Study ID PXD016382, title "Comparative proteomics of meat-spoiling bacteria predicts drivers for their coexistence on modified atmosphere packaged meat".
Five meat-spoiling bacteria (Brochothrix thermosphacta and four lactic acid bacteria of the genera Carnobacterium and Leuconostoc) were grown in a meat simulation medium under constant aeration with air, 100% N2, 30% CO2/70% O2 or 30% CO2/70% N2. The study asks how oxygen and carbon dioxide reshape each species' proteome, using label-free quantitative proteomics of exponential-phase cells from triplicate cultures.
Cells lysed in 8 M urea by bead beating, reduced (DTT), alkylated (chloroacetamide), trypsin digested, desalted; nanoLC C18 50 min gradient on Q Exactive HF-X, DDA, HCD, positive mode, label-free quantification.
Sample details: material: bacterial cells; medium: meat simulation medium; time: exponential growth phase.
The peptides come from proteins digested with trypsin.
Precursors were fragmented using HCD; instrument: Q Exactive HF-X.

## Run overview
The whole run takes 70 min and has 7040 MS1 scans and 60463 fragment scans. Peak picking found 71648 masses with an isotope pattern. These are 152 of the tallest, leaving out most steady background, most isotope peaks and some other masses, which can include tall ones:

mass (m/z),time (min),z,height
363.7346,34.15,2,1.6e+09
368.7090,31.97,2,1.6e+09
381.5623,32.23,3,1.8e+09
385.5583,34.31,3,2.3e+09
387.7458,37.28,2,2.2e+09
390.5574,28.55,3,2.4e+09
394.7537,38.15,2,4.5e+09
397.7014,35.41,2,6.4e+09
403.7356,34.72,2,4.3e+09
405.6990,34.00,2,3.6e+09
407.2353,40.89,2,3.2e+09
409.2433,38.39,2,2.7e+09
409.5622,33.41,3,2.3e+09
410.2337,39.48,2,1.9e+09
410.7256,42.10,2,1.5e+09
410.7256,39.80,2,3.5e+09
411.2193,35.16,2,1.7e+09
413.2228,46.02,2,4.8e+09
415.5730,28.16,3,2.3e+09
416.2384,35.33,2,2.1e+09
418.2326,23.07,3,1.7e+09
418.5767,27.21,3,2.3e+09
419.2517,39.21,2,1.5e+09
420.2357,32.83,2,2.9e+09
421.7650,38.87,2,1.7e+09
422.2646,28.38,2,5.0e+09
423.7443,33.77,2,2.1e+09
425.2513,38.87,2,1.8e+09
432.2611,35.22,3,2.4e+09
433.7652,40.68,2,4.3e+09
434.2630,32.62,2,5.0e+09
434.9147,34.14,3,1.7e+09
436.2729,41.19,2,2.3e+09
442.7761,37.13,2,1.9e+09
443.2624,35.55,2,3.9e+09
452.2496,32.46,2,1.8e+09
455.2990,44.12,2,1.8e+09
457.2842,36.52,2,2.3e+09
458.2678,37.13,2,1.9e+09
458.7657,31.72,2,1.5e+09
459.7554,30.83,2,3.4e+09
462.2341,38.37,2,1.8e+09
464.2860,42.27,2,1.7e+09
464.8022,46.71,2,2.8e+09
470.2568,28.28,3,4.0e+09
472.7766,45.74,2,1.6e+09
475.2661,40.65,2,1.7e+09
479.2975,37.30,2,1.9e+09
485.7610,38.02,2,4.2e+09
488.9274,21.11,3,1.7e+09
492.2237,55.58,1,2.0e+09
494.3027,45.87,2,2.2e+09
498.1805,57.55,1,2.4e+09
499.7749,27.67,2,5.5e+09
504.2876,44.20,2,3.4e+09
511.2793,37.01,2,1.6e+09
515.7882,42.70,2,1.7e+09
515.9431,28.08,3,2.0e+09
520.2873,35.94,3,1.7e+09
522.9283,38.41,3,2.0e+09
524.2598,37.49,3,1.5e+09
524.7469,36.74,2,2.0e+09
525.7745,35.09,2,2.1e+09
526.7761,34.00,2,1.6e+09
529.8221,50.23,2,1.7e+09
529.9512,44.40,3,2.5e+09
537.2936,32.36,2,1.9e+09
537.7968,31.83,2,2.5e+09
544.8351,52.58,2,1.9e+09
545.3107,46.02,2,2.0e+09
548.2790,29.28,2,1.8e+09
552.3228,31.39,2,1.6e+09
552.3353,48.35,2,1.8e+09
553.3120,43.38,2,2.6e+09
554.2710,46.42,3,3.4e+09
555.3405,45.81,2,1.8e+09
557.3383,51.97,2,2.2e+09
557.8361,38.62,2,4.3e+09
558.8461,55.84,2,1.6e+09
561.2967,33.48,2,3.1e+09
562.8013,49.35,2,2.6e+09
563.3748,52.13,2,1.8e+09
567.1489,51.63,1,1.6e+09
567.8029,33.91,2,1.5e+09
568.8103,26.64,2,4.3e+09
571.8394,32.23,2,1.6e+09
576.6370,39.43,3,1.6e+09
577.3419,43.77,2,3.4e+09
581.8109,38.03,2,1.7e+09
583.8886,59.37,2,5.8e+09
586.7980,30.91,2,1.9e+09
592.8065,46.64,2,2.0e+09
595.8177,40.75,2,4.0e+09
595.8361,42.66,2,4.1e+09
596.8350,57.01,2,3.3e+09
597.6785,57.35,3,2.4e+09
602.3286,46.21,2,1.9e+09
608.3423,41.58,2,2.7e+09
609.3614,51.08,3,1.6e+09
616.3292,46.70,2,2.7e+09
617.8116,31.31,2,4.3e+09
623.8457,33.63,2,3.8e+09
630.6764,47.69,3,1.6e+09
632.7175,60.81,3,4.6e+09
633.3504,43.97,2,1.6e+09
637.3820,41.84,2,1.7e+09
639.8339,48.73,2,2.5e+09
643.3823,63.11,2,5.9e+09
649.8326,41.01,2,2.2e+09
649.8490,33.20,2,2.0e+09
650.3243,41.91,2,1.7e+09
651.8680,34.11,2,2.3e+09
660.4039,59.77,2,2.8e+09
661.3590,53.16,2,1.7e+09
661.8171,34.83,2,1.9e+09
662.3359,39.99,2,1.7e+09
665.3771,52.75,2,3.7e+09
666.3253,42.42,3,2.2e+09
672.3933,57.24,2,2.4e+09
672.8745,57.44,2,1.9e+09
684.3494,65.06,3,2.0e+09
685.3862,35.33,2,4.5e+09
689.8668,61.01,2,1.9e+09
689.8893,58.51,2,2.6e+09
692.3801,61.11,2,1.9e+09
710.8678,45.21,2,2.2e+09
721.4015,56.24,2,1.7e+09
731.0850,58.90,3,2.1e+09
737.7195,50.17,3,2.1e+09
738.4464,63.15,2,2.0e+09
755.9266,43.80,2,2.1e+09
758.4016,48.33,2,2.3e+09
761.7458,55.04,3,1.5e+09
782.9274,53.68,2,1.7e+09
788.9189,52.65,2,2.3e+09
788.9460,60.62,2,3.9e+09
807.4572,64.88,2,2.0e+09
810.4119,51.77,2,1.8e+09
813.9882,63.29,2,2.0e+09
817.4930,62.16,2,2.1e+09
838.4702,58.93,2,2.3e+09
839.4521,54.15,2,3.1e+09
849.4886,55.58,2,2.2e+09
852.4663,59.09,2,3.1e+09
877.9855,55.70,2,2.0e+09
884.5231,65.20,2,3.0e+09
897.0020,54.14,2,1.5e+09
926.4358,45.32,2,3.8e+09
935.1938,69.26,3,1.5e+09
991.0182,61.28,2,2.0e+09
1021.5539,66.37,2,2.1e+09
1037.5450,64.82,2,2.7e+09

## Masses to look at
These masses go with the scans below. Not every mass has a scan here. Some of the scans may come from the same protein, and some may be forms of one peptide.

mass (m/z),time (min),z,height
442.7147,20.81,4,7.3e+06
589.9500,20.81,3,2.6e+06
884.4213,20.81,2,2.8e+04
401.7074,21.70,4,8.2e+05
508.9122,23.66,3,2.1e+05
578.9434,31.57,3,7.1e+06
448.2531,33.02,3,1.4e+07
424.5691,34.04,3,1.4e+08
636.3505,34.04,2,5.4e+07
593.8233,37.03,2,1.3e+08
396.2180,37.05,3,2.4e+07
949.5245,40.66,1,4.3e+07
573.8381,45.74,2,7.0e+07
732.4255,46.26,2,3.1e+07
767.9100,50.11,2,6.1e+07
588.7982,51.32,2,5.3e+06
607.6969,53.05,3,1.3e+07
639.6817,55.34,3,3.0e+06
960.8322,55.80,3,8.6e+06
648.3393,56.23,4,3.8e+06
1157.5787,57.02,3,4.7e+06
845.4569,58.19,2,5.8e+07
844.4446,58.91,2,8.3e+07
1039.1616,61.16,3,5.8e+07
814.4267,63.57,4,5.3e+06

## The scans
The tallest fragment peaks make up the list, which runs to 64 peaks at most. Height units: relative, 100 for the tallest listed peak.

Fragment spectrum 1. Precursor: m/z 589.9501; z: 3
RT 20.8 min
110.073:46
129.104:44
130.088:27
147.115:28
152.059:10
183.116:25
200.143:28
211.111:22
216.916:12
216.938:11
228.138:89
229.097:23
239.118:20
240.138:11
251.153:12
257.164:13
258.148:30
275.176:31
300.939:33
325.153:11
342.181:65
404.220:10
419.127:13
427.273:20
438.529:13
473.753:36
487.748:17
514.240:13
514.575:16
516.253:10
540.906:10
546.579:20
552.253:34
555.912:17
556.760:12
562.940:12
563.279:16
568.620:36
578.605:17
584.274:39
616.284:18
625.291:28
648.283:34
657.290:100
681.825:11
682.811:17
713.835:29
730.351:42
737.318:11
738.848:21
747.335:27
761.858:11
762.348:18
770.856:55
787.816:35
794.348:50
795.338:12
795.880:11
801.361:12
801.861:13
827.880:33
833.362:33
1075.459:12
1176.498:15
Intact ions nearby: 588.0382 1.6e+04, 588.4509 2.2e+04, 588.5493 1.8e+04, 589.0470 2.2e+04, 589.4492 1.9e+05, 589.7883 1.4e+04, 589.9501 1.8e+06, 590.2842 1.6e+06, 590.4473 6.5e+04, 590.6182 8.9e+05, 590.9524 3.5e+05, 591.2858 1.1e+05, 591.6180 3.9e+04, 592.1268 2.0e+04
Interpretation: LNNIHTSGHGGM[Oxidation]EEQK
Confidence: 99%
From: Ribonuclease J (rnjA, A0A1D2KE14)
Assignments: y1 = 147.115; y2 = 275.176; y3 = 404.220; y6 = 737.318; y7 = 794.348; y10 = 1075.459; y11 = 1176.498; y12 2+ = 657.290; y13 2+ = 713.835; y14 2+ = 770.856; y14 3+ = 514.240; y15 2+ = 827.880; y15 3+ = 552.253; b2 = 228.138; b3 = 342.181; b9 2+ = 487.748; b10 2+ = 516.253; b13 2+ = 682.811; b14 2+ = 747.335; y1-H2O = 129.104; y1-NH3 = 130.088; y2-H2O = 257.164; y2-NH3 = 258.148; y7-CH4SO = 730.351; y12-CH4SO 2+ = 625.291; y12-H2O 2+ = 648.283; y14-H2O 2+ = 761.858; y14-NH3 2+ = 762.348; y15-CH4SO 2+ = 795.880; b2-NH3 = 211.111; b3-NH3 = 325.153; a2 = 200.143; prec-CH4SO 3+ = 568.620; prec-NH3 3+ = 584.274; internal NN = 229.097; internal HT = 239.118; internal IH = 251.153; immonium H = 110.073; y14 3+ isotope = 514.575

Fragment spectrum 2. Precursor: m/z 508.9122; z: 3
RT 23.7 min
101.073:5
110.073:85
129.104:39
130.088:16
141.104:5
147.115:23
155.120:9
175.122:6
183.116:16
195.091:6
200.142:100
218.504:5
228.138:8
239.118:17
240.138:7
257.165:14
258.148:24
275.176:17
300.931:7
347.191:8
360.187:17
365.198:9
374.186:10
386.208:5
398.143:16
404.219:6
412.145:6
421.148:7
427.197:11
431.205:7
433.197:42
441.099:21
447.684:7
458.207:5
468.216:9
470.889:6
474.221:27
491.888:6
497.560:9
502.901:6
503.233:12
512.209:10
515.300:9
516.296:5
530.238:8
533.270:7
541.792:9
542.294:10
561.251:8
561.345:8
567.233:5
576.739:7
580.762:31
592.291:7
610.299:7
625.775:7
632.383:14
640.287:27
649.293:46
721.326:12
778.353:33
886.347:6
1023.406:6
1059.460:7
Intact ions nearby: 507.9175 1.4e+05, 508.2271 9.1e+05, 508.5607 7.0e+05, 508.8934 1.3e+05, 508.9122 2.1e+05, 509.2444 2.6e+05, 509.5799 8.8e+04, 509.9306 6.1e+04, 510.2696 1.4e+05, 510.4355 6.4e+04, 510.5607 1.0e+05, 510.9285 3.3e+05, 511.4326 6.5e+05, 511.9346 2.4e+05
Compared with scan 1, this peptide measures about 243.11 Da lighter. Recurring here: that scan's y1, y2 and y3. Shifted by that mass, divided by the ion's charge: that scan's b13 2+ to 561.251 (b11 2+ here), b14 2+ to 625.775 (b12 2+ here), y14 2+ to 649.293 (y12 2+ here), y14 3+ to 433.197 (y12 3+ here).
Interpretation: NIHTSGHGGMEEQK
Confidence: 90%
From: Ribonuclease J (rnjA, A0A1D2KE14)
Assignments: y1 = 147.115; y2 = 275.176; y3 = 404.219; y4 = 533.270; y6 = 721.326; y7 = 778.353; y8 2+ = 458.207; y10 = 1059.460; y10 2+ = 530.238; y11 2+ = 580.762; y12 2+ = 649.293; y12 3+ = 433.197; y13 3+ = 470.889; b2 = 228.138; b3 = 365.198; b6 = 610.299; b7 2+ = 374.186; b9 2+ = 431.205; b11 2+ = 561.251; b12 2+ = 625.775; y1-H2O = 129.104; y1-NH3 = 130.088; y2-H2O = 257.165; y2-NH3 = 258.148; y3-H2O = 386.208; y12-H2O 2+ = 640.287; b3-H2O = 347.191; b6-H2O = 592.291; a2 = 200.142; prec-H2O 3+ = 502.901; prec-NH3 3+ = 503.233; internal GH = 195.091; internal HT = 239.118; immonium Q = 101.073; immonium H = 110.073

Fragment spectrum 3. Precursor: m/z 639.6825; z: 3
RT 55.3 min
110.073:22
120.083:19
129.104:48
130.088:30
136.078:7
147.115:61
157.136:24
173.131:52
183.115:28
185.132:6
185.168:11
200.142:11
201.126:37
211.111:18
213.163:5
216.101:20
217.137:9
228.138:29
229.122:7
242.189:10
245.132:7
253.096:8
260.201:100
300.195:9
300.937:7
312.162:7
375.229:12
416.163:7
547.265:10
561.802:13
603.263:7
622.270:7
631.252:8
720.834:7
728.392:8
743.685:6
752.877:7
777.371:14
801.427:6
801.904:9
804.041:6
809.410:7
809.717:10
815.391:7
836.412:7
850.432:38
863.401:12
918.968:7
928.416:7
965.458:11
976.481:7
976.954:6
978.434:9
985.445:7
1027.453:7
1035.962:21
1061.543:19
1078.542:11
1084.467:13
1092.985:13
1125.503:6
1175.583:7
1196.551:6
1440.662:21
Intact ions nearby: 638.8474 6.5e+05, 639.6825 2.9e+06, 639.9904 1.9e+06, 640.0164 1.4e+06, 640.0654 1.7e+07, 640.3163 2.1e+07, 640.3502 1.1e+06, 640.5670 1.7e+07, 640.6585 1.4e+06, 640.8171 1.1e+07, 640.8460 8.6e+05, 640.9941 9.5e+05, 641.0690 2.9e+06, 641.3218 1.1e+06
Interpretation: SLVIDTLNPYFYDKTK
Confidence: 90%
From: Ribonuclease J (rnjA, A0A1D2KE14)
Assignments: y1 = 147.115; y6 = 801.427; y8 = 1061.543; y9 = 1175.583; y12 2+ = 752.877; y13 2+ = 809.410; b2 = 201.126; b3 = 300.195; y1-H2O = 129.104; y1-NH3 = 130.088; y14-NH3 2+ = 850.432; b2-H2O = 183.115; a2 = 173.131; immonium F = 120.083; immonium Y = 136.078

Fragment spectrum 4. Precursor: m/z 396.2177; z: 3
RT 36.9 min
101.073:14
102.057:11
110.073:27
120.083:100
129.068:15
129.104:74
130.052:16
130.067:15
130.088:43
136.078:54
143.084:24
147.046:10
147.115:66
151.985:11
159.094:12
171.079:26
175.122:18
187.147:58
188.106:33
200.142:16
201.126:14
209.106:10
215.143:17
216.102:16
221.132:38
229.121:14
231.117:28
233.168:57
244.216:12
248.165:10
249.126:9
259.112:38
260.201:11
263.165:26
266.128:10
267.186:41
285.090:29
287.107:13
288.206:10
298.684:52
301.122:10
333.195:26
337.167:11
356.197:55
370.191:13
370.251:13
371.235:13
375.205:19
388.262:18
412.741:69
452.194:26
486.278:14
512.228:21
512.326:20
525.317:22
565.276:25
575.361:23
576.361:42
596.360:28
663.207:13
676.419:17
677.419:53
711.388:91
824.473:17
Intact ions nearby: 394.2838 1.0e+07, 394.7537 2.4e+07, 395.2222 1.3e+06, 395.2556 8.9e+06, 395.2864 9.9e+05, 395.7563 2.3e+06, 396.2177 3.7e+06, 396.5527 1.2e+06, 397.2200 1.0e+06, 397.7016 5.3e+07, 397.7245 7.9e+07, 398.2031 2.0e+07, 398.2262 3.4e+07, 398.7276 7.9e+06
Interpretation: NTFIDAHQIK
Confidence: 99%
From: Ribonuclease J (rnjA, A0A1D2KE14)
Assignments: y1 = 147.115; y2 = 260.201; y3 = 388.262; y4 = 525.317; y4 2+ = 263.165; y5 = 596.360; y5 2+ = 298.684; y6 = 711.388; y6 2+ = 356.197; y7 = 824.473; y7 2+ = 412.741; y8 2+ = 486.278; b2 = 216.102; y1-H2O = 129.104; y1-NH3 = 130.088; y3-H2O = 370.251; y3-NH3 = 371.235; a2 = 188.106; internal AHQ = 337.167; internal DAHQ = 452.194; immonium Q = 101.073; immonium H = 110.073; immonium F = 120.083

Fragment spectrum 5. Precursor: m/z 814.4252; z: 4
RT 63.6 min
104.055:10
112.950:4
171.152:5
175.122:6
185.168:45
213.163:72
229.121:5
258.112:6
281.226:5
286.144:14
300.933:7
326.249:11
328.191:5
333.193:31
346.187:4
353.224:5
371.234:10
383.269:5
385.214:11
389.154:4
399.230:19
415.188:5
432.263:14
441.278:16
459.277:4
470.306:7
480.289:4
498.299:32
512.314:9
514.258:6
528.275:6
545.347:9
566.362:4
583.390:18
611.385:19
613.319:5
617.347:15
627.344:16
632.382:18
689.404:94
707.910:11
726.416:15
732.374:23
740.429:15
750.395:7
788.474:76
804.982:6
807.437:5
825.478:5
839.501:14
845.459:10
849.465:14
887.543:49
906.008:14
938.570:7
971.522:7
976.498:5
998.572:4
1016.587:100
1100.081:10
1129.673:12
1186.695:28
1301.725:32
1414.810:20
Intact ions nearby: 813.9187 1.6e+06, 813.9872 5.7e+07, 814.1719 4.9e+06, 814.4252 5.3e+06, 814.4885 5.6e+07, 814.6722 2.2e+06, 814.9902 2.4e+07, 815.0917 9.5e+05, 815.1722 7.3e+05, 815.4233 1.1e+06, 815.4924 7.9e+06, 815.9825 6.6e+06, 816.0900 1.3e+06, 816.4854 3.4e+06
Interpretation: none found

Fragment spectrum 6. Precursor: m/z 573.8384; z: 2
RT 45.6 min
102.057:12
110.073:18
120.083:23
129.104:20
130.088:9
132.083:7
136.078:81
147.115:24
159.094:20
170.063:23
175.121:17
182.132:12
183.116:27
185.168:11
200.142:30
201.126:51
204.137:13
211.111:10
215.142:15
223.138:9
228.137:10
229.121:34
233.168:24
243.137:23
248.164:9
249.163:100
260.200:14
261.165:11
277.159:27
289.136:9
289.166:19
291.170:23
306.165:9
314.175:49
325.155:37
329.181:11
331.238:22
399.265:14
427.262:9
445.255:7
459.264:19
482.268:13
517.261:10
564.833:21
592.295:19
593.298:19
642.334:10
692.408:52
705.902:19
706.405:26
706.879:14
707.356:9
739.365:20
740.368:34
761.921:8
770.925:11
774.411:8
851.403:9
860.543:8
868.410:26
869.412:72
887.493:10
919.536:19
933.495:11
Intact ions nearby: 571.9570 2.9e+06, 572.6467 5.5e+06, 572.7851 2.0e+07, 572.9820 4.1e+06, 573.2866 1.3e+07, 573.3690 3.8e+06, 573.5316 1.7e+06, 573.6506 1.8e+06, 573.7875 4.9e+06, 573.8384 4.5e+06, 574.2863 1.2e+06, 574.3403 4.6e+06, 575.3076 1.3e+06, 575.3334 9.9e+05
Interpretation: QVNLPIYATK
Confidence: 99%
From: Ribonuclease J (rnjA, A0A1D2KE14)
Assignments: y1 = 147.115; y2 = 248.164; y4 = 482.268; y6 = 692.408; y8 = 919.536; b2 = 228.137; y1-H2O = 129.104; y1-NH3 = 130.088; b2-NH3 = 211.111; b3-NH3 = 325.155; a2 = 200.142; prec-H2O 2+ = 564.833; immonium Y = 136.078

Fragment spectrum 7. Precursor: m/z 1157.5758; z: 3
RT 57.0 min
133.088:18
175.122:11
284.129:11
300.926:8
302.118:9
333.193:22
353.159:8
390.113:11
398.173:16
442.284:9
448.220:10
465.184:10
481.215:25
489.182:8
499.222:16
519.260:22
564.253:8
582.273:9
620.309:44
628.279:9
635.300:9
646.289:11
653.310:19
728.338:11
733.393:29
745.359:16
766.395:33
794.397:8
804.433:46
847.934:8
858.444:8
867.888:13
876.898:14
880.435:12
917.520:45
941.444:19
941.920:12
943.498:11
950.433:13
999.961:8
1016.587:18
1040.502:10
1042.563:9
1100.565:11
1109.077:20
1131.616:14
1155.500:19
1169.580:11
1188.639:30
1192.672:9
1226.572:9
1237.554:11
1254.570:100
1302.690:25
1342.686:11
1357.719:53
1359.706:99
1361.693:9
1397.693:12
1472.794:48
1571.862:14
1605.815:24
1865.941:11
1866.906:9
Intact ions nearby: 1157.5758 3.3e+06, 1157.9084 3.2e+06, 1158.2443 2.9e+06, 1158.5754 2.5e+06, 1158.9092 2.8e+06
Interpretation: SHQQTAINC[Carbamidomethyl]DVPADNTFVLGNGDVLALTADSAR
Confidence: 99%
From: Ribonuclease J (rnjA, A0A1D2KE14)
Assignments: y1 = 175.122; y3 = 333.193; y4 = 448.220; y5 = 519.260; y6 = 620.309; y7 = 733.393; y8 = 804.433; y9 = 917.520; y10 = 1016.587; y11 = 1131.616; y12 = 1188.639; y13 = 1302.690; y14 = 1359.706; y15 = 1472.794; y16 = 1571.862; y22 2+ = 1109.077; b3 = 353.159; b5 = 582.273; b6 = 653.310; b7 = 766.395; b8 = 880.435; b10 = 1155.500; b11 = 1254.570; b16 2+ = 876.898; b17 2+ = 950.433; b18 2+ = 999.961; y14-NH3 = 1342.686; y22-NH3 2+ = 1100.565; b6-H2O = 635.300; b11-NH3 = 1237.554; b16-H2O 2+ = 867.888; b17-NH3 2+ = 941.920; a11 = 1226.572; internal PAD = 284.129; internal NC[Carbamidomethyl]D = 390.113; internal PADN = 398.173; internal NC[Carbamidomethyl]DV = 489.182; internal PADNT = 499.222; internal PADNTF = 646.289

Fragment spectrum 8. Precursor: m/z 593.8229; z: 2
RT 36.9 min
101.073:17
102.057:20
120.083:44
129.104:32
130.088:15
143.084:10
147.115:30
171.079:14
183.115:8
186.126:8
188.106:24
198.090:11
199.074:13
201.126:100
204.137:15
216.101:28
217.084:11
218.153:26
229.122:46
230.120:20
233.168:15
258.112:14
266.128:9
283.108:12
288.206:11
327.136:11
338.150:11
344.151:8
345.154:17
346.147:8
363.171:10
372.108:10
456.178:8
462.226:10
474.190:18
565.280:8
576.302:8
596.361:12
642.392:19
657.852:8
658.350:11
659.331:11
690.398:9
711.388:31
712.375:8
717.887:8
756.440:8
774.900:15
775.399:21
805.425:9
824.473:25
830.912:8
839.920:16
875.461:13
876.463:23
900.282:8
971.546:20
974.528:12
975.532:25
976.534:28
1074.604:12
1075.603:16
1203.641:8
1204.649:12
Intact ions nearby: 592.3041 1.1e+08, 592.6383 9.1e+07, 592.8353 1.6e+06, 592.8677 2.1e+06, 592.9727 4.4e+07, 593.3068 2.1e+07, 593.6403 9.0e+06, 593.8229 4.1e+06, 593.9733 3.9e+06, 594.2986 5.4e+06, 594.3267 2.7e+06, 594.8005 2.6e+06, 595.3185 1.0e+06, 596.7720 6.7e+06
Same neutral mass as scan 4, in a different charge state and at about the same time. The peaks in common include that scan's b2, y1, y5, y6 and y7.
Interpretation: NTFIDAHQIK
Confidence: 99%
From: Ribonuclease J (rnjA, A0A1D2KE14)
Assignments: y1 = 147.115; y5 = 596.361; y6 = 711.388; y7 = 824.473; y8 = 971.546; b2 = 216.101; b3 = 363.171; y1-H2O = 129.104; y1-NH3 = 130.088; b2-H2O = 198.090; b2-NH3 = 199.074; b3-NH3 = 346.147; a2 = 188.106; immonium Q = 101.073; immonium F = 120.083

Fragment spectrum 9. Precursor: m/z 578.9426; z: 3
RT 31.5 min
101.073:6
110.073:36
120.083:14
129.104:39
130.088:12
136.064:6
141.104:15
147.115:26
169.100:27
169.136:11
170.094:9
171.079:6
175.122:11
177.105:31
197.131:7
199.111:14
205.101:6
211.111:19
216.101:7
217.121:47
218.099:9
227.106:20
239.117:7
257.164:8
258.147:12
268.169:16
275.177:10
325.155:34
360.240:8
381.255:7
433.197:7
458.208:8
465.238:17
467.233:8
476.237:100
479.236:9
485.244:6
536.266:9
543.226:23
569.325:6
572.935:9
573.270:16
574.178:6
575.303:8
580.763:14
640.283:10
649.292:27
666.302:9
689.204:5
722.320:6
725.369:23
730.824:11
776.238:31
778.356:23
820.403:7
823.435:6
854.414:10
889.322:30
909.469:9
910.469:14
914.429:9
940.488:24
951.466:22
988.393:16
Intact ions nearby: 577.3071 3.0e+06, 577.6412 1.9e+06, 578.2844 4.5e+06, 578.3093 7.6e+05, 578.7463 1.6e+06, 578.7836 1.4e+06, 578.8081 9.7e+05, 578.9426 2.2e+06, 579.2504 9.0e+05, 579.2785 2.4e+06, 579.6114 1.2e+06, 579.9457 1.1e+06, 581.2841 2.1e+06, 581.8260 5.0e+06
Compared with scan 1, the neutral mass is about 33.02 Da lighter. The peaks in common include that scan's y1 and y2. Shifted by that mass, divided by the ion's charge: that scan's b13 2+ to 666.302, b14 2+ to 730.824.
Interpretation: LN[Ammonia-loss]NIHTSGHGGMEEQK
Confidence: 60%
Also possible: LNN[Ammonia-loss]IHTSGHGGMEEQK [15%]
The fragments leave the site open.
From: Ribonuclease J (rnjA, A0A1D2KE14), if the peptide is right
Assignments (top candidate): y1 = 147.115; y2 = 275.177; y7 = 778.356; y8 2+ = 458.208; y11 2+ = 580.763; y12 2+ = 649.292; b2 = 211.111; b3 = 325.155; b5 = 575.303; b8 = 820.403; b9 2+ = 479.236; b11 2+ = 536.266; b13 2+ = 666.302; b14 2+ = 730.824; y1-H2O = 129.104; y1-NH3 = 130.088; y2-H2O = 257.164; y2-NH3 = 258.147; y12-H2O 2+ = 640.283; prec-H2O 3+ = 572.935; prec-NH3 3+ = 573.270; immonium Q = 101.073; immonium H = 110.073

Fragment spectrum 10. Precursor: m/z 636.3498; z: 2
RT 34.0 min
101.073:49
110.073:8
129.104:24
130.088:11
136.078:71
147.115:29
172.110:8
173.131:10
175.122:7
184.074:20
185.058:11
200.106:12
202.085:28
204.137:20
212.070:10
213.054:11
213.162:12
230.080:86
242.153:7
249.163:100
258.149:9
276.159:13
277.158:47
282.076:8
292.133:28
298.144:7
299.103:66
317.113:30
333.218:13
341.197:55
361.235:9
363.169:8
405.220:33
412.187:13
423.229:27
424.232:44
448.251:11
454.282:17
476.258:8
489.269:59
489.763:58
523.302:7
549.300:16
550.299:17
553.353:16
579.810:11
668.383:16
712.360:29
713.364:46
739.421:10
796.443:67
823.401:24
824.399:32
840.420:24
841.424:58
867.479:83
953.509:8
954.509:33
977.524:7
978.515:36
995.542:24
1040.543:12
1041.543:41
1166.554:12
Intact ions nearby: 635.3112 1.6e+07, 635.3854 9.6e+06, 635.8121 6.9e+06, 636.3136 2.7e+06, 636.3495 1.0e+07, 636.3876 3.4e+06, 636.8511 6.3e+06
Interpretation: LYQAGADVIHGK
Confidence: 99%
From: Ribonuclease J (rnjA, A0A1D2KE14)
Assignments: y1 = 147.115; y2 = 204.137; y3 = 341.197; y4 = 454.282; y5 = 553.353; y6 = 668.383; y7 = 739.421; y8 = 796.443; y9 = 867.479; y10 = 995.542; y11 2+ = 579.810; b2 = 277.158; b3 = 405.220; b4 = 476.258; y1-H2O = 129.104; y1-NH3 = 130.088; y10-H2O = 977.524; y10-NH3 = 978.515; y10-H2O 2+ = 489.269; y10-NH3 2+ = 489.763; a2 = 249.163; internal QA-CO = 172.110; internal QA = 200.106; internal VI = 213.162; internal YQ = 292.133; internal YQA = 363.169; immonium Q = 101.073; immonium H = 110.073; immonium Y = 136.078
Likely co-fragmented peptide: NDSIQYTDSVK (2+, m/z 635.31): b2 = 230.080; b3 = 317.113; y3 = 333.218; y6 = 712.360; y7 = 840.420; y8 = 953.509; y9 = 1040.543

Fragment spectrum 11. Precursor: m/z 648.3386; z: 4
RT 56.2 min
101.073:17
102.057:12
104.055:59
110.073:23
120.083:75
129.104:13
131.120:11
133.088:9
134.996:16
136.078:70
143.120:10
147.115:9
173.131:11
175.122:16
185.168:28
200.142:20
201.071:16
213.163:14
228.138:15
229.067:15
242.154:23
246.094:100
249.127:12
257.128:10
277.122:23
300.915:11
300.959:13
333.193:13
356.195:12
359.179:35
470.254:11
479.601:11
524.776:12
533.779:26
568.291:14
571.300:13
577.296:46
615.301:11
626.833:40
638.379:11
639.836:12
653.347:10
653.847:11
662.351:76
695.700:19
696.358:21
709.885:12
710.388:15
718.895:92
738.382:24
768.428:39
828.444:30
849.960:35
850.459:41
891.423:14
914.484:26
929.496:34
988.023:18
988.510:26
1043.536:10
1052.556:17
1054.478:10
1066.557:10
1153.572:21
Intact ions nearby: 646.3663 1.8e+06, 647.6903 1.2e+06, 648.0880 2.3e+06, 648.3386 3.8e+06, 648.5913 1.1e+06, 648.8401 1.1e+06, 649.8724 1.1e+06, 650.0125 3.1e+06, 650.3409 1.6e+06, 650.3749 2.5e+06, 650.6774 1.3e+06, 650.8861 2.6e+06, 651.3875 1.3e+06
Interpretation: MNLQQFEYVLAVSHTGSLTHASR isolated at M+1
Confidence: 99%
From: LysR family transcriptional regulator (BTBSAS_10005, A0A1D2KS96)
Assignments: y1 = 175.122; y3 = 333.193; y4 = 470.254; y5 = 571.300; y8 = 828.444; y9 = 929.496; y10 = 1066.557; y10 2+ = 533.779; y11 = 1153.572; y11 2+ = 577.296; y12 2+ = 626.833; y13 2+ = 662.351; y14 2+ = 718.895; y14 3+ = 479.601; y15 2+ = 768.428; y16 2+ = 849.960; y17 2+ = 914.484; y18 2+ = 988.023; b2 = 246.094; b3 = 359.179; b5 = 615.301; b7 = 891.423; b8 = 1054.478; y10-H2O 2+ = 524.776; y11-H2O 2+ = 568.291; y13-H2O 2+ = 653.347; y14-H2O 2+ = 709.885; y14-NH3 2+ = 710.388; y19-NH3 2+ = 1043.536; b2-NH3 = 229.067; internal VL-CO = 185.168; internal NL-CO = 200.142; internal VL = 213.163; internal NL = 228.138; internal LQ = 242.154; internal FE-CO = 249.127; internal QQ = 257.128; internal FE = 277.122; internal NLQ = 356.195; immonium Q = 101.073; immonium E = 102.057; immonium M = 104.055; immonium H = 110.073; immonium F = 120.083; immonium Y = 136.078; y13-H2O 2+ isotope = 653.847; y16 2+ isotope = 850.459

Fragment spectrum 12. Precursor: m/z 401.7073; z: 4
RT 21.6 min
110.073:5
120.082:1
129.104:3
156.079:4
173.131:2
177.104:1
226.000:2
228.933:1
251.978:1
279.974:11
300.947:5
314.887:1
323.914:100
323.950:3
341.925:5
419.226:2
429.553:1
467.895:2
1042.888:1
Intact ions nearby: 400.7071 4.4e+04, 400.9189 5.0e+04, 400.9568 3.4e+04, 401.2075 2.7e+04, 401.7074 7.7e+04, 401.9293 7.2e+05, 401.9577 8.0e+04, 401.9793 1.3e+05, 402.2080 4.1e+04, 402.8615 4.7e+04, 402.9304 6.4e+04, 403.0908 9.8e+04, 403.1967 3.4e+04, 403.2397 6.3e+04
Interpretation: no reliable match

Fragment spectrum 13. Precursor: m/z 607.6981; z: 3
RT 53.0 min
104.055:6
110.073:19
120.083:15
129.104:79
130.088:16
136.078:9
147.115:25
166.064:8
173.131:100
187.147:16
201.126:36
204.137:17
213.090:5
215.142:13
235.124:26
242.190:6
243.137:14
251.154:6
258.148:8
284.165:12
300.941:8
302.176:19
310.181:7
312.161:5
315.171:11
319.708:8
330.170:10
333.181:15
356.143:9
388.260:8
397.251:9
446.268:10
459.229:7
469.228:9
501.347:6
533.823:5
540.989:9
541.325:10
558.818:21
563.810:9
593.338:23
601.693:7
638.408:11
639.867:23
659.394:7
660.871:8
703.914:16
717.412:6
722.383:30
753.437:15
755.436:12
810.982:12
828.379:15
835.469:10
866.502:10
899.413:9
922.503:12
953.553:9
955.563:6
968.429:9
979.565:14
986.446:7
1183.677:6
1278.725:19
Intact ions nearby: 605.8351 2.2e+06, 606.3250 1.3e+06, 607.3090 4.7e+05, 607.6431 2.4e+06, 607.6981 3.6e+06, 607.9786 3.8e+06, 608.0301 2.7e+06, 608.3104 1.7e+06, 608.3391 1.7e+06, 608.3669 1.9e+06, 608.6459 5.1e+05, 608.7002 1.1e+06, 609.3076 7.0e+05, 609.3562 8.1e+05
Interpretation: SLTIKPDISIDHLLQK
Confidence: 99%
From: DNA repair exonuclease (CNY62_03335, A0A291BW37)
Assignments: y1 = 147.115; y3 = 388.260; y4 = 501.347; y5 = 638.408; y5 2+ = 319.708; y6 = 753.437; y8 = 953.553; y9 2+ = 533.823; y11 = 1278.725; y11 2+ = 639.867; y12 2+ = 703.914; y14 2+ = 810.982; y14 3+ = 540.989; b2 = 201.126; b3 = 302.176; b7 = 755.436; b9 = 955.563; b11 = 1183.677; b12 2+ = 660.871; b13 2+ = 717.412; y1-H2O = 129.104; y1-NH3 = 130.088; y2-NH3 = 258.148; b3-H2O = 284.165; b4-H2O = 397.251; a2 = 173.131; prec-H2O 3+ = 601.693; internal LT-CO = 187.147; internal PD = 213.090; internal LT = 215.142; internal IK = 242.190; internal HL = 251.154; immonium H = 110.073; y14 3+ isotope = 541.325
Likely co-fragmented peptide: MSHISTGGGASLEFIEGK (3+, m/z 607.64): y2 = 204.137; y3 = 333.181; b3 = 356.143; y4 = 446.268; b4 = 469.228; y5 = 593.338; y6 = 722.383; b9 = 828.379; y7 = 835.469; b10 = 899.413; y8 = 922.503; b11 = 986.446

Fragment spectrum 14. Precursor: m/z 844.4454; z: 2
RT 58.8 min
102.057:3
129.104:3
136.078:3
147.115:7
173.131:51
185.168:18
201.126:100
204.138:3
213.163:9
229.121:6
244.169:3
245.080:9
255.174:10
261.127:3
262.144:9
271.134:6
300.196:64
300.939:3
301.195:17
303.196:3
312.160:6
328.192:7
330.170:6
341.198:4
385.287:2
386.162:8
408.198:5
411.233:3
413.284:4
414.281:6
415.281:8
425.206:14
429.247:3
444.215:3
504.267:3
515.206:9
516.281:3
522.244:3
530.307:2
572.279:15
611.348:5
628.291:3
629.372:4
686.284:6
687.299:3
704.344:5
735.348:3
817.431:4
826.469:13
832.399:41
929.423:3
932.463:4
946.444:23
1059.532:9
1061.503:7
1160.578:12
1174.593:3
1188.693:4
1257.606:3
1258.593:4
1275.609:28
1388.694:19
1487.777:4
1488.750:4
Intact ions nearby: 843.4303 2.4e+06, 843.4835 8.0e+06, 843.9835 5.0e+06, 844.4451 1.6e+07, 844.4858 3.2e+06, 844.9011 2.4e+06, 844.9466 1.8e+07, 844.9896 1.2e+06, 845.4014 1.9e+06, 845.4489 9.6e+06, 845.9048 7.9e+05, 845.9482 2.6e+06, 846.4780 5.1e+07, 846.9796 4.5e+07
Relative to scan 3, this peptide measures about 229.15 Da lighter. Recurring here: that scan's b2, b3 and y1. Moved by the same mass: that scan's y6 to 572.279 (y4 here), y8 to 832.399 (y6 here), y9 to 946.444 (y7 here).
Interpretation: SLVIDTLNPYFYDK
Confidence: 99%
From: Ribonuclease J (rnjA, A0A1D2KE14)
Assignments: y1 = 147.115; y2 = 262.144; y3 = 425.206; y4 = 572.279; y5 = 735.348; y6 = 832.399; y7 = 946.444; y8 = 1059.532; y9 = 1160.578; y10 = 1275.609; y11 = 1388.694; y12 = 1487.777; b2 = 201.126; b3 = 300.196; b4 = 413.284; y1-H2O = 129.104; y7-NH3 = 929.423; y10-H2O = 1257.606; y10-NH3 = 1258.593; b6-H2O = 611.348; a2 = 173.131; a4 = 385.287; internal LV-CO = 185.168; internal LV = 213.163; internal ID = 229.121; internal PY = 261.127; internal IDT-H2O = 312.160; internal VID = 328.192; internal IDT = 330.170; internal PYF = 408.198; internal DTLN = 444.215; internal NPYF = 522.244; immonium Y = 136.078

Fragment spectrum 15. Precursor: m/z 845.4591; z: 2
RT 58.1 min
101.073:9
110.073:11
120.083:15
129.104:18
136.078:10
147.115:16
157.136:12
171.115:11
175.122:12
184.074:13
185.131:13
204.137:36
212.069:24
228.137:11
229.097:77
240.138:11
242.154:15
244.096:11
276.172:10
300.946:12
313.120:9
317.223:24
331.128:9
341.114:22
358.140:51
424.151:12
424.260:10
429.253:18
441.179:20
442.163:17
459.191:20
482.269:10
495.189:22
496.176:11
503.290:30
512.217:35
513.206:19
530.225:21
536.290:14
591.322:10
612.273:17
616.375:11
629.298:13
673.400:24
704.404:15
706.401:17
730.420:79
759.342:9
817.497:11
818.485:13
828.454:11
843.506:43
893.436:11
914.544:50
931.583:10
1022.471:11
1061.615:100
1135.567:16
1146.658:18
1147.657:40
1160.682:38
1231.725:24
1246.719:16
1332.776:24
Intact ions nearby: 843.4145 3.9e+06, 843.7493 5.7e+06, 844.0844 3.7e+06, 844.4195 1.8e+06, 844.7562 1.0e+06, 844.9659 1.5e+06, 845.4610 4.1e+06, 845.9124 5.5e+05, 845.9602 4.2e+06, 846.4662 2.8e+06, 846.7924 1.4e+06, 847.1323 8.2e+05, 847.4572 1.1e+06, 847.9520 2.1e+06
Interpretation: NNETAVFALGGLGEIGK
Confidence: 99%
From: Ribonuclease J (rnjA, A0A1D2KE14)
Assignments: y1 = 147.115; y2 = 204.137; y3 = 317.223; y5 = 503.290; y6 = 616.375; y7 = 673.400; y8 = 730.420; y9 = 843.506; y10 = 914.544; y11 = 1061.615; y12 = 1160.682; y13 = 1231.725; y14 = 1332.776; b2 = 229.097; b3 = 358.140; b4 = 459.191; b5 = 530.225; b6 = 629.298; y1-H2O = 129.104; b2-NH3 = 212.069; b3-NH3 = 341.114; b4-H2O = 441.179; b4-NH3 = 442.163; b5-H2O = 512.217; b5-NH3 = 513.206; b6-NH3 = 612.273; b7-NH3 = 759.342; internal AL-CO = 157.136; internal AV = 171.115; internal AL = 185.131; internal LGG = 228.137; internal ALG = 242.154; internal NE = 244.096; immonium F = 120.083

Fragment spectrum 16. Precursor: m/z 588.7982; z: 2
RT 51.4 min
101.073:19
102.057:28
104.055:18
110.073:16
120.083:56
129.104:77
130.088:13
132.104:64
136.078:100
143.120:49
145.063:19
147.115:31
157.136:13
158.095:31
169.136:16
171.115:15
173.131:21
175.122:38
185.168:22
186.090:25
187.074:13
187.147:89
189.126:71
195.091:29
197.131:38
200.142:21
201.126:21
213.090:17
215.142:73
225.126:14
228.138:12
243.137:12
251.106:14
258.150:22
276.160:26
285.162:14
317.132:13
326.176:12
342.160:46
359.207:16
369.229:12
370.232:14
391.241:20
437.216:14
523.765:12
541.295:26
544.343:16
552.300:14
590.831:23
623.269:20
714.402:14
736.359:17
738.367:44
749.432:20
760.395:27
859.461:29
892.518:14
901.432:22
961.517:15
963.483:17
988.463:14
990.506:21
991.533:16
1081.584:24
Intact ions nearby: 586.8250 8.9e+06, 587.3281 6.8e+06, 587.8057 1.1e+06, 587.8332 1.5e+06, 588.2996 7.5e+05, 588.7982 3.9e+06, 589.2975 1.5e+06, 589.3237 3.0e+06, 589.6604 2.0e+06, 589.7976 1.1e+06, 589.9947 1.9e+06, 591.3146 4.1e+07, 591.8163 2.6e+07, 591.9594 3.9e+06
Interpretation: GHFPIGEYSGL
Confidence: 99%
From: LysR family transcriptional regulator (BTBSAS_10005, A0A1D2KS96)
Assignments: y1 = 132.104; y2 = 189.126; y3 = 276.160; b2 = 195.091; b3 = 342.160; b5 = 552.300; b7 = 738.367; b8 = 901.432; b9 = 988.463; y2-H2O = 171.115; y3-H2O = 258.150; immonium E = 102.057; immonium H = 110.073; immonium F = 120.083; immonium Y = 136.078
Likely co-fragmented peptide: NAMVDDLLER (2+, m/z 588.30): y1 = 175.122; b2 = 186.090; b3 = 317.132; y6 = 760.395; y7 = 859.461; y8 = 990.506

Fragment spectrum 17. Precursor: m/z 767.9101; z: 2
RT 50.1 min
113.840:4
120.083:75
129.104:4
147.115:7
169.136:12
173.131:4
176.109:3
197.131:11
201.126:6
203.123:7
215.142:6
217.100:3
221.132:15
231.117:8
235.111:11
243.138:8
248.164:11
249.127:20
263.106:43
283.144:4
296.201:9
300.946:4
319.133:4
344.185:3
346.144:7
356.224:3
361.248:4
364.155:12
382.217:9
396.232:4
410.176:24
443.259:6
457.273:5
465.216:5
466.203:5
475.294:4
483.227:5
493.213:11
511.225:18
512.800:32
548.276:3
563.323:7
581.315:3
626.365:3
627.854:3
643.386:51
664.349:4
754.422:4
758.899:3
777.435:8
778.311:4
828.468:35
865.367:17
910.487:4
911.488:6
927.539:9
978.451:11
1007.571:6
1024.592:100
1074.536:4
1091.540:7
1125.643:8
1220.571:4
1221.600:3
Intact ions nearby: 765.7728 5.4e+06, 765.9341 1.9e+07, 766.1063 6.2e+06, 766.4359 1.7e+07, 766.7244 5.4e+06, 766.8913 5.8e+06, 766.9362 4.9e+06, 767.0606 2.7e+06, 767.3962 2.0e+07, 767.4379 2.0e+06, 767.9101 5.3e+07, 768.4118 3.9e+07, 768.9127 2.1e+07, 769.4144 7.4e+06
Interpretation: FDFTPVGQPANITK
Confidence: 99%
From: Ribonuclease J (rnjA, A0A1D2KE14)
Assignments: y1 = 147.115; y2 = 248.164; y3 = 361.248; y4 = 475.294; y6 = 643.386; y8 = 828.468; y9 = 927.539; y10 = 1024.592; y10 2+ = 512.800; y11 = 1125.643; y11 2+ = 563.323; b2 = 263.106; b3 = 410.176; b4 = 511.225; y1-H2O = 129.104; y6-NH3 = 626.365; y7-NH3 = 754.422; y10-NH3 = 1007.571; y12-H2O 2+ = 627.854; b4-H2O = 493.213; a2 = 235.111; a4 = 483.227; prec-H2O 2+ = 758.899; internal PV-CO = 169.136; internal PV = 197.131; internal IT = 215.142; internal FT-CO = 221.132; internal FT-H2O = 231.117; internal FT = 249.127; internal GQP = 283.144; internal DFT-H2O = 346.144; internal DFT = 364.155; internal PANI = 396.232; immonium F = 120.083
Likely co-fragmented peptide: VTIELLSDDTDNAK (2+, m/z 767.39): b2 = 201.126; b4 = 443.259; y5 = 548.276; y8 = 865.367; y9 = 978.451; y10 = 1091.540

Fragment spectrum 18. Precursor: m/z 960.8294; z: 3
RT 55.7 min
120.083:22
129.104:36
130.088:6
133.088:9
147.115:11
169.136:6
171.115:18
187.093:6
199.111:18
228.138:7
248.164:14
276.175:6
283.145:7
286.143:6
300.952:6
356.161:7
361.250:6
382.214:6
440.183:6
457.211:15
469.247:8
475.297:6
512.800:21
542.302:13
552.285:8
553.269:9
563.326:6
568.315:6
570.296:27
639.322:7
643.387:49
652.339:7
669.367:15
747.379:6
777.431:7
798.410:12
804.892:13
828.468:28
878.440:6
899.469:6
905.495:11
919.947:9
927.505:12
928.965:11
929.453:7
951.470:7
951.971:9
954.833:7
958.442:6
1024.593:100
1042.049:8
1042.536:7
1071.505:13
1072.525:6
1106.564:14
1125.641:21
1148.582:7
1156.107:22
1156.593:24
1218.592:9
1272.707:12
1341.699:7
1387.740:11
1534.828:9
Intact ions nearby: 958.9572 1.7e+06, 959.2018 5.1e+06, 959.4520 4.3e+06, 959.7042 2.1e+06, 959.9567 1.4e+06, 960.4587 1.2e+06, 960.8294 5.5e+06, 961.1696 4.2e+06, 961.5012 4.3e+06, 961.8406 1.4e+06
Against scan 17, this peptide measures about 1345.66 Da heavier. The peaks in common include that scan's y3, y4, y6, y8, y10, y10 2+, y11 and y11 2+.
Interpretation: TPSGNIVETGDFKFDFTPVGQPANITK
Confidence: 98%
From: Ribonuclease J (rnjA, A0A1D2KE14)
Assignments: y1 = 147.115; y2 = 248.164; y3 = 361.250; y4 = 475.297; y6 = 643.387; y8 = 828.468; y10 = 1024.593; y10 2+ = 512.800; y11 = 1125.641; y11 2+ = 563.326; y12 = 1272.707; y13 = 1387.740; y16 2+ = 905.495; y19 2+ = 1042.049; y20 2+ = 1106.564; y21 2+ = 1156.107; y25 2+ = 1341.699; b2 = 199.111; b3 = 286.143; b5 = 457.211; b6 = 570.296; b7 = 669.367; b8 = 798.410; b11 = 1071.505; b12 = 1218.592; b14 2+ = 747.379; b15 2+ = 804.892; y1-H2O = 129.104; y1-NH3 = 130.088; b5-NH3 = 440.183; b6-H2O = 552.285; b6-NH3 = 553.269; b7-NH3 = 652.339; b17-H2O 2+ = 919.947; a2 = 171.115; a6 = 542.302; prec-H2O 3+ = 954.833; internal NI = 228.138; internal FK = 276.175; internal GQP = 283.145; internal PSGN = 356.161; internal PVGQ = 382.214; internal PSGNI = 469.247; internal PSGNIV = 568.315; immonium F = 120.083

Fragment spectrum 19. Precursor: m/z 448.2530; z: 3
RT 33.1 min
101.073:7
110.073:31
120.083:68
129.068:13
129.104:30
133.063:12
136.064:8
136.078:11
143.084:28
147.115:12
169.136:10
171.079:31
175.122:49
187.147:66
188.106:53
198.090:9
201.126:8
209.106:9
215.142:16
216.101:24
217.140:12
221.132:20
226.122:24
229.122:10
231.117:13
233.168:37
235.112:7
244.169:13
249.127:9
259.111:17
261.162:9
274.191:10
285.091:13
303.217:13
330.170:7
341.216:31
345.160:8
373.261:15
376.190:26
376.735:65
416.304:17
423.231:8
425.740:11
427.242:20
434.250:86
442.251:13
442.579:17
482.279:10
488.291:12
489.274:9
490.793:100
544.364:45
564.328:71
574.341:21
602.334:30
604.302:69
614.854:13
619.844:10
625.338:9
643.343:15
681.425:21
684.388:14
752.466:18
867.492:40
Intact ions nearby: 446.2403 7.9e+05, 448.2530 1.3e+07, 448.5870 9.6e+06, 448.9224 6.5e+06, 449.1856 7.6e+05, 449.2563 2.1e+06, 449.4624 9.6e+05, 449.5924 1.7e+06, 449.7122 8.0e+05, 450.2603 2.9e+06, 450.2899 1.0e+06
Compared with scan 4, this peptide measures about 156.11 Da heavier. Recurring here: that scan's b2. Moved by the same mass, divided by the ion's charge: scan 4's y1 to 303.217 (y2 here), y2 to 416.304 (y3 here), y3 to 544.364 (y4 here), y4 to 681.425 (y5 here), y4 2+ to 341.216 (y5 2+ here).
Interpretation: NTFIDAHQIKR
Confidence: 99%
From: Ribonuclease J (rnjA, A0A1D2KE14)
Assignments: y1 = 175.122; y2 = 303.217; y3 = 416.304; y4 = 544.364; y5 = 681.425; y5 2+ = 341.216; y6 = 752.466; y6 2+ = 376.735; y7 = 867.492; y7 2+ = 434.250; y8 2+ = 490.793; y9 2+ = 564.328; y10 2+ = 614.854; b2 = 216.101; y7-NH3 2+ = 425.740; y8-NH3 2+ = 482.279; b2-H2O = 198.090; b3-H2O = 345.160; a2 = 188.106; prec-H2O 3+ = 442.251; prec-NH3 3+ = 442.579; internal ID-CO = 201.126; internal AH = 209.106; internal TF-CO = 221.132; internal ID = 229.122; internal TF-H2O = 231.117; internal FI-CO = 233.168; internal TF = 249.127; internal FI = 261.162; internal FID = 376.190; immonium Q = 101.073; immonium H = 110.073; immonium F = 120.083

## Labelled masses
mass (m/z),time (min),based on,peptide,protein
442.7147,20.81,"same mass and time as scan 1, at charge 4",LNNIHTSGHGGM[Oxidation]EEQK,rnjA
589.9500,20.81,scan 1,LNNIHTSGHGGM[Oxidation]EEQK,rnjA
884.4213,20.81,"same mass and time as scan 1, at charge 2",LNNIHTSGHGGM[Oxidation]EEQK,rnjA
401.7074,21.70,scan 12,no label,-
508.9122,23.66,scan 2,NIHTSGHGGMEEQK,rnjA
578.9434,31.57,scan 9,LN[Ammonia-loss]NIHTSGHGGMEEQK (uncertain),"rnjA, if the peptide is right"
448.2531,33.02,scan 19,NTFIDAHQIKR,rnjA
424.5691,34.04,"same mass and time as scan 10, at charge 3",LYQAGADVIHGK,rnjA
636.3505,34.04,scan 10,LYQAGADVIHGK,rnjA
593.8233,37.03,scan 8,NTFIDAHQIK,rnjA
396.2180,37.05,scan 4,NTFIDAHQIK,rnjA
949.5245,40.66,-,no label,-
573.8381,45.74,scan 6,QVNLPIYATK,rnjA
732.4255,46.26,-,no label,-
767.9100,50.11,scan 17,FDFTPVGQPANITK,rnjA
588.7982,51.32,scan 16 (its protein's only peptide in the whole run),GHFPIGEYSGL,LysR family transcriptional regulator (A0A1D2KS96) (rests on one peptide)
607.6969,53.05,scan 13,SLTIKPDISIDHLLQK,DNA repair exonuclease (A0A291BW37)
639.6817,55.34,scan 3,SLVIDTLNPYFYDKTK,rnjA
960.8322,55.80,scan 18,TPSGNIVETGDFKFDFTPVGQPANITK,rnjA
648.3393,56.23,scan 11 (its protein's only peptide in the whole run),MNLQQFEYVLAVSHTGSLTHASR isolated at M+1,LysR family transcriptional regulator (A0A1D2KS96) (rests on one peptide)
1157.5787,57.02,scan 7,SHQQTAINC[Carbamidomethyl]DVPADNTFVLGNGDVLALTADSAR,rnjA
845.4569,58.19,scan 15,NNETAVFALGGLGEIGK,rnjA
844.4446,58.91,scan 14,SLVIDTLNPYFYDK,rnjA
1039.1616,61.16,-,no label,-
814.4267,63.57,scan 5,no label,-

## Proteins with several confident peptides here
- Scans 1, 2, 3, 4, 6, 7, 8, 10, 14, 15, 17, 18 and 19: 12 peptides of Ribonuclease J (rnjA, A0A1D2KE14). These scans cover residues 6-22, 89-98, 154-180, 277-287, 348-375, 398-430 and 529-544 of its 558 residues. Scan 9 may belong here too.
- Scans 11 and 16: 2 peptides of LysR family transcriptional regulator (BTBSAS_10005, A0A1D2KS96). These scans cover residues 1-23 and 293-303 of its 303 residues.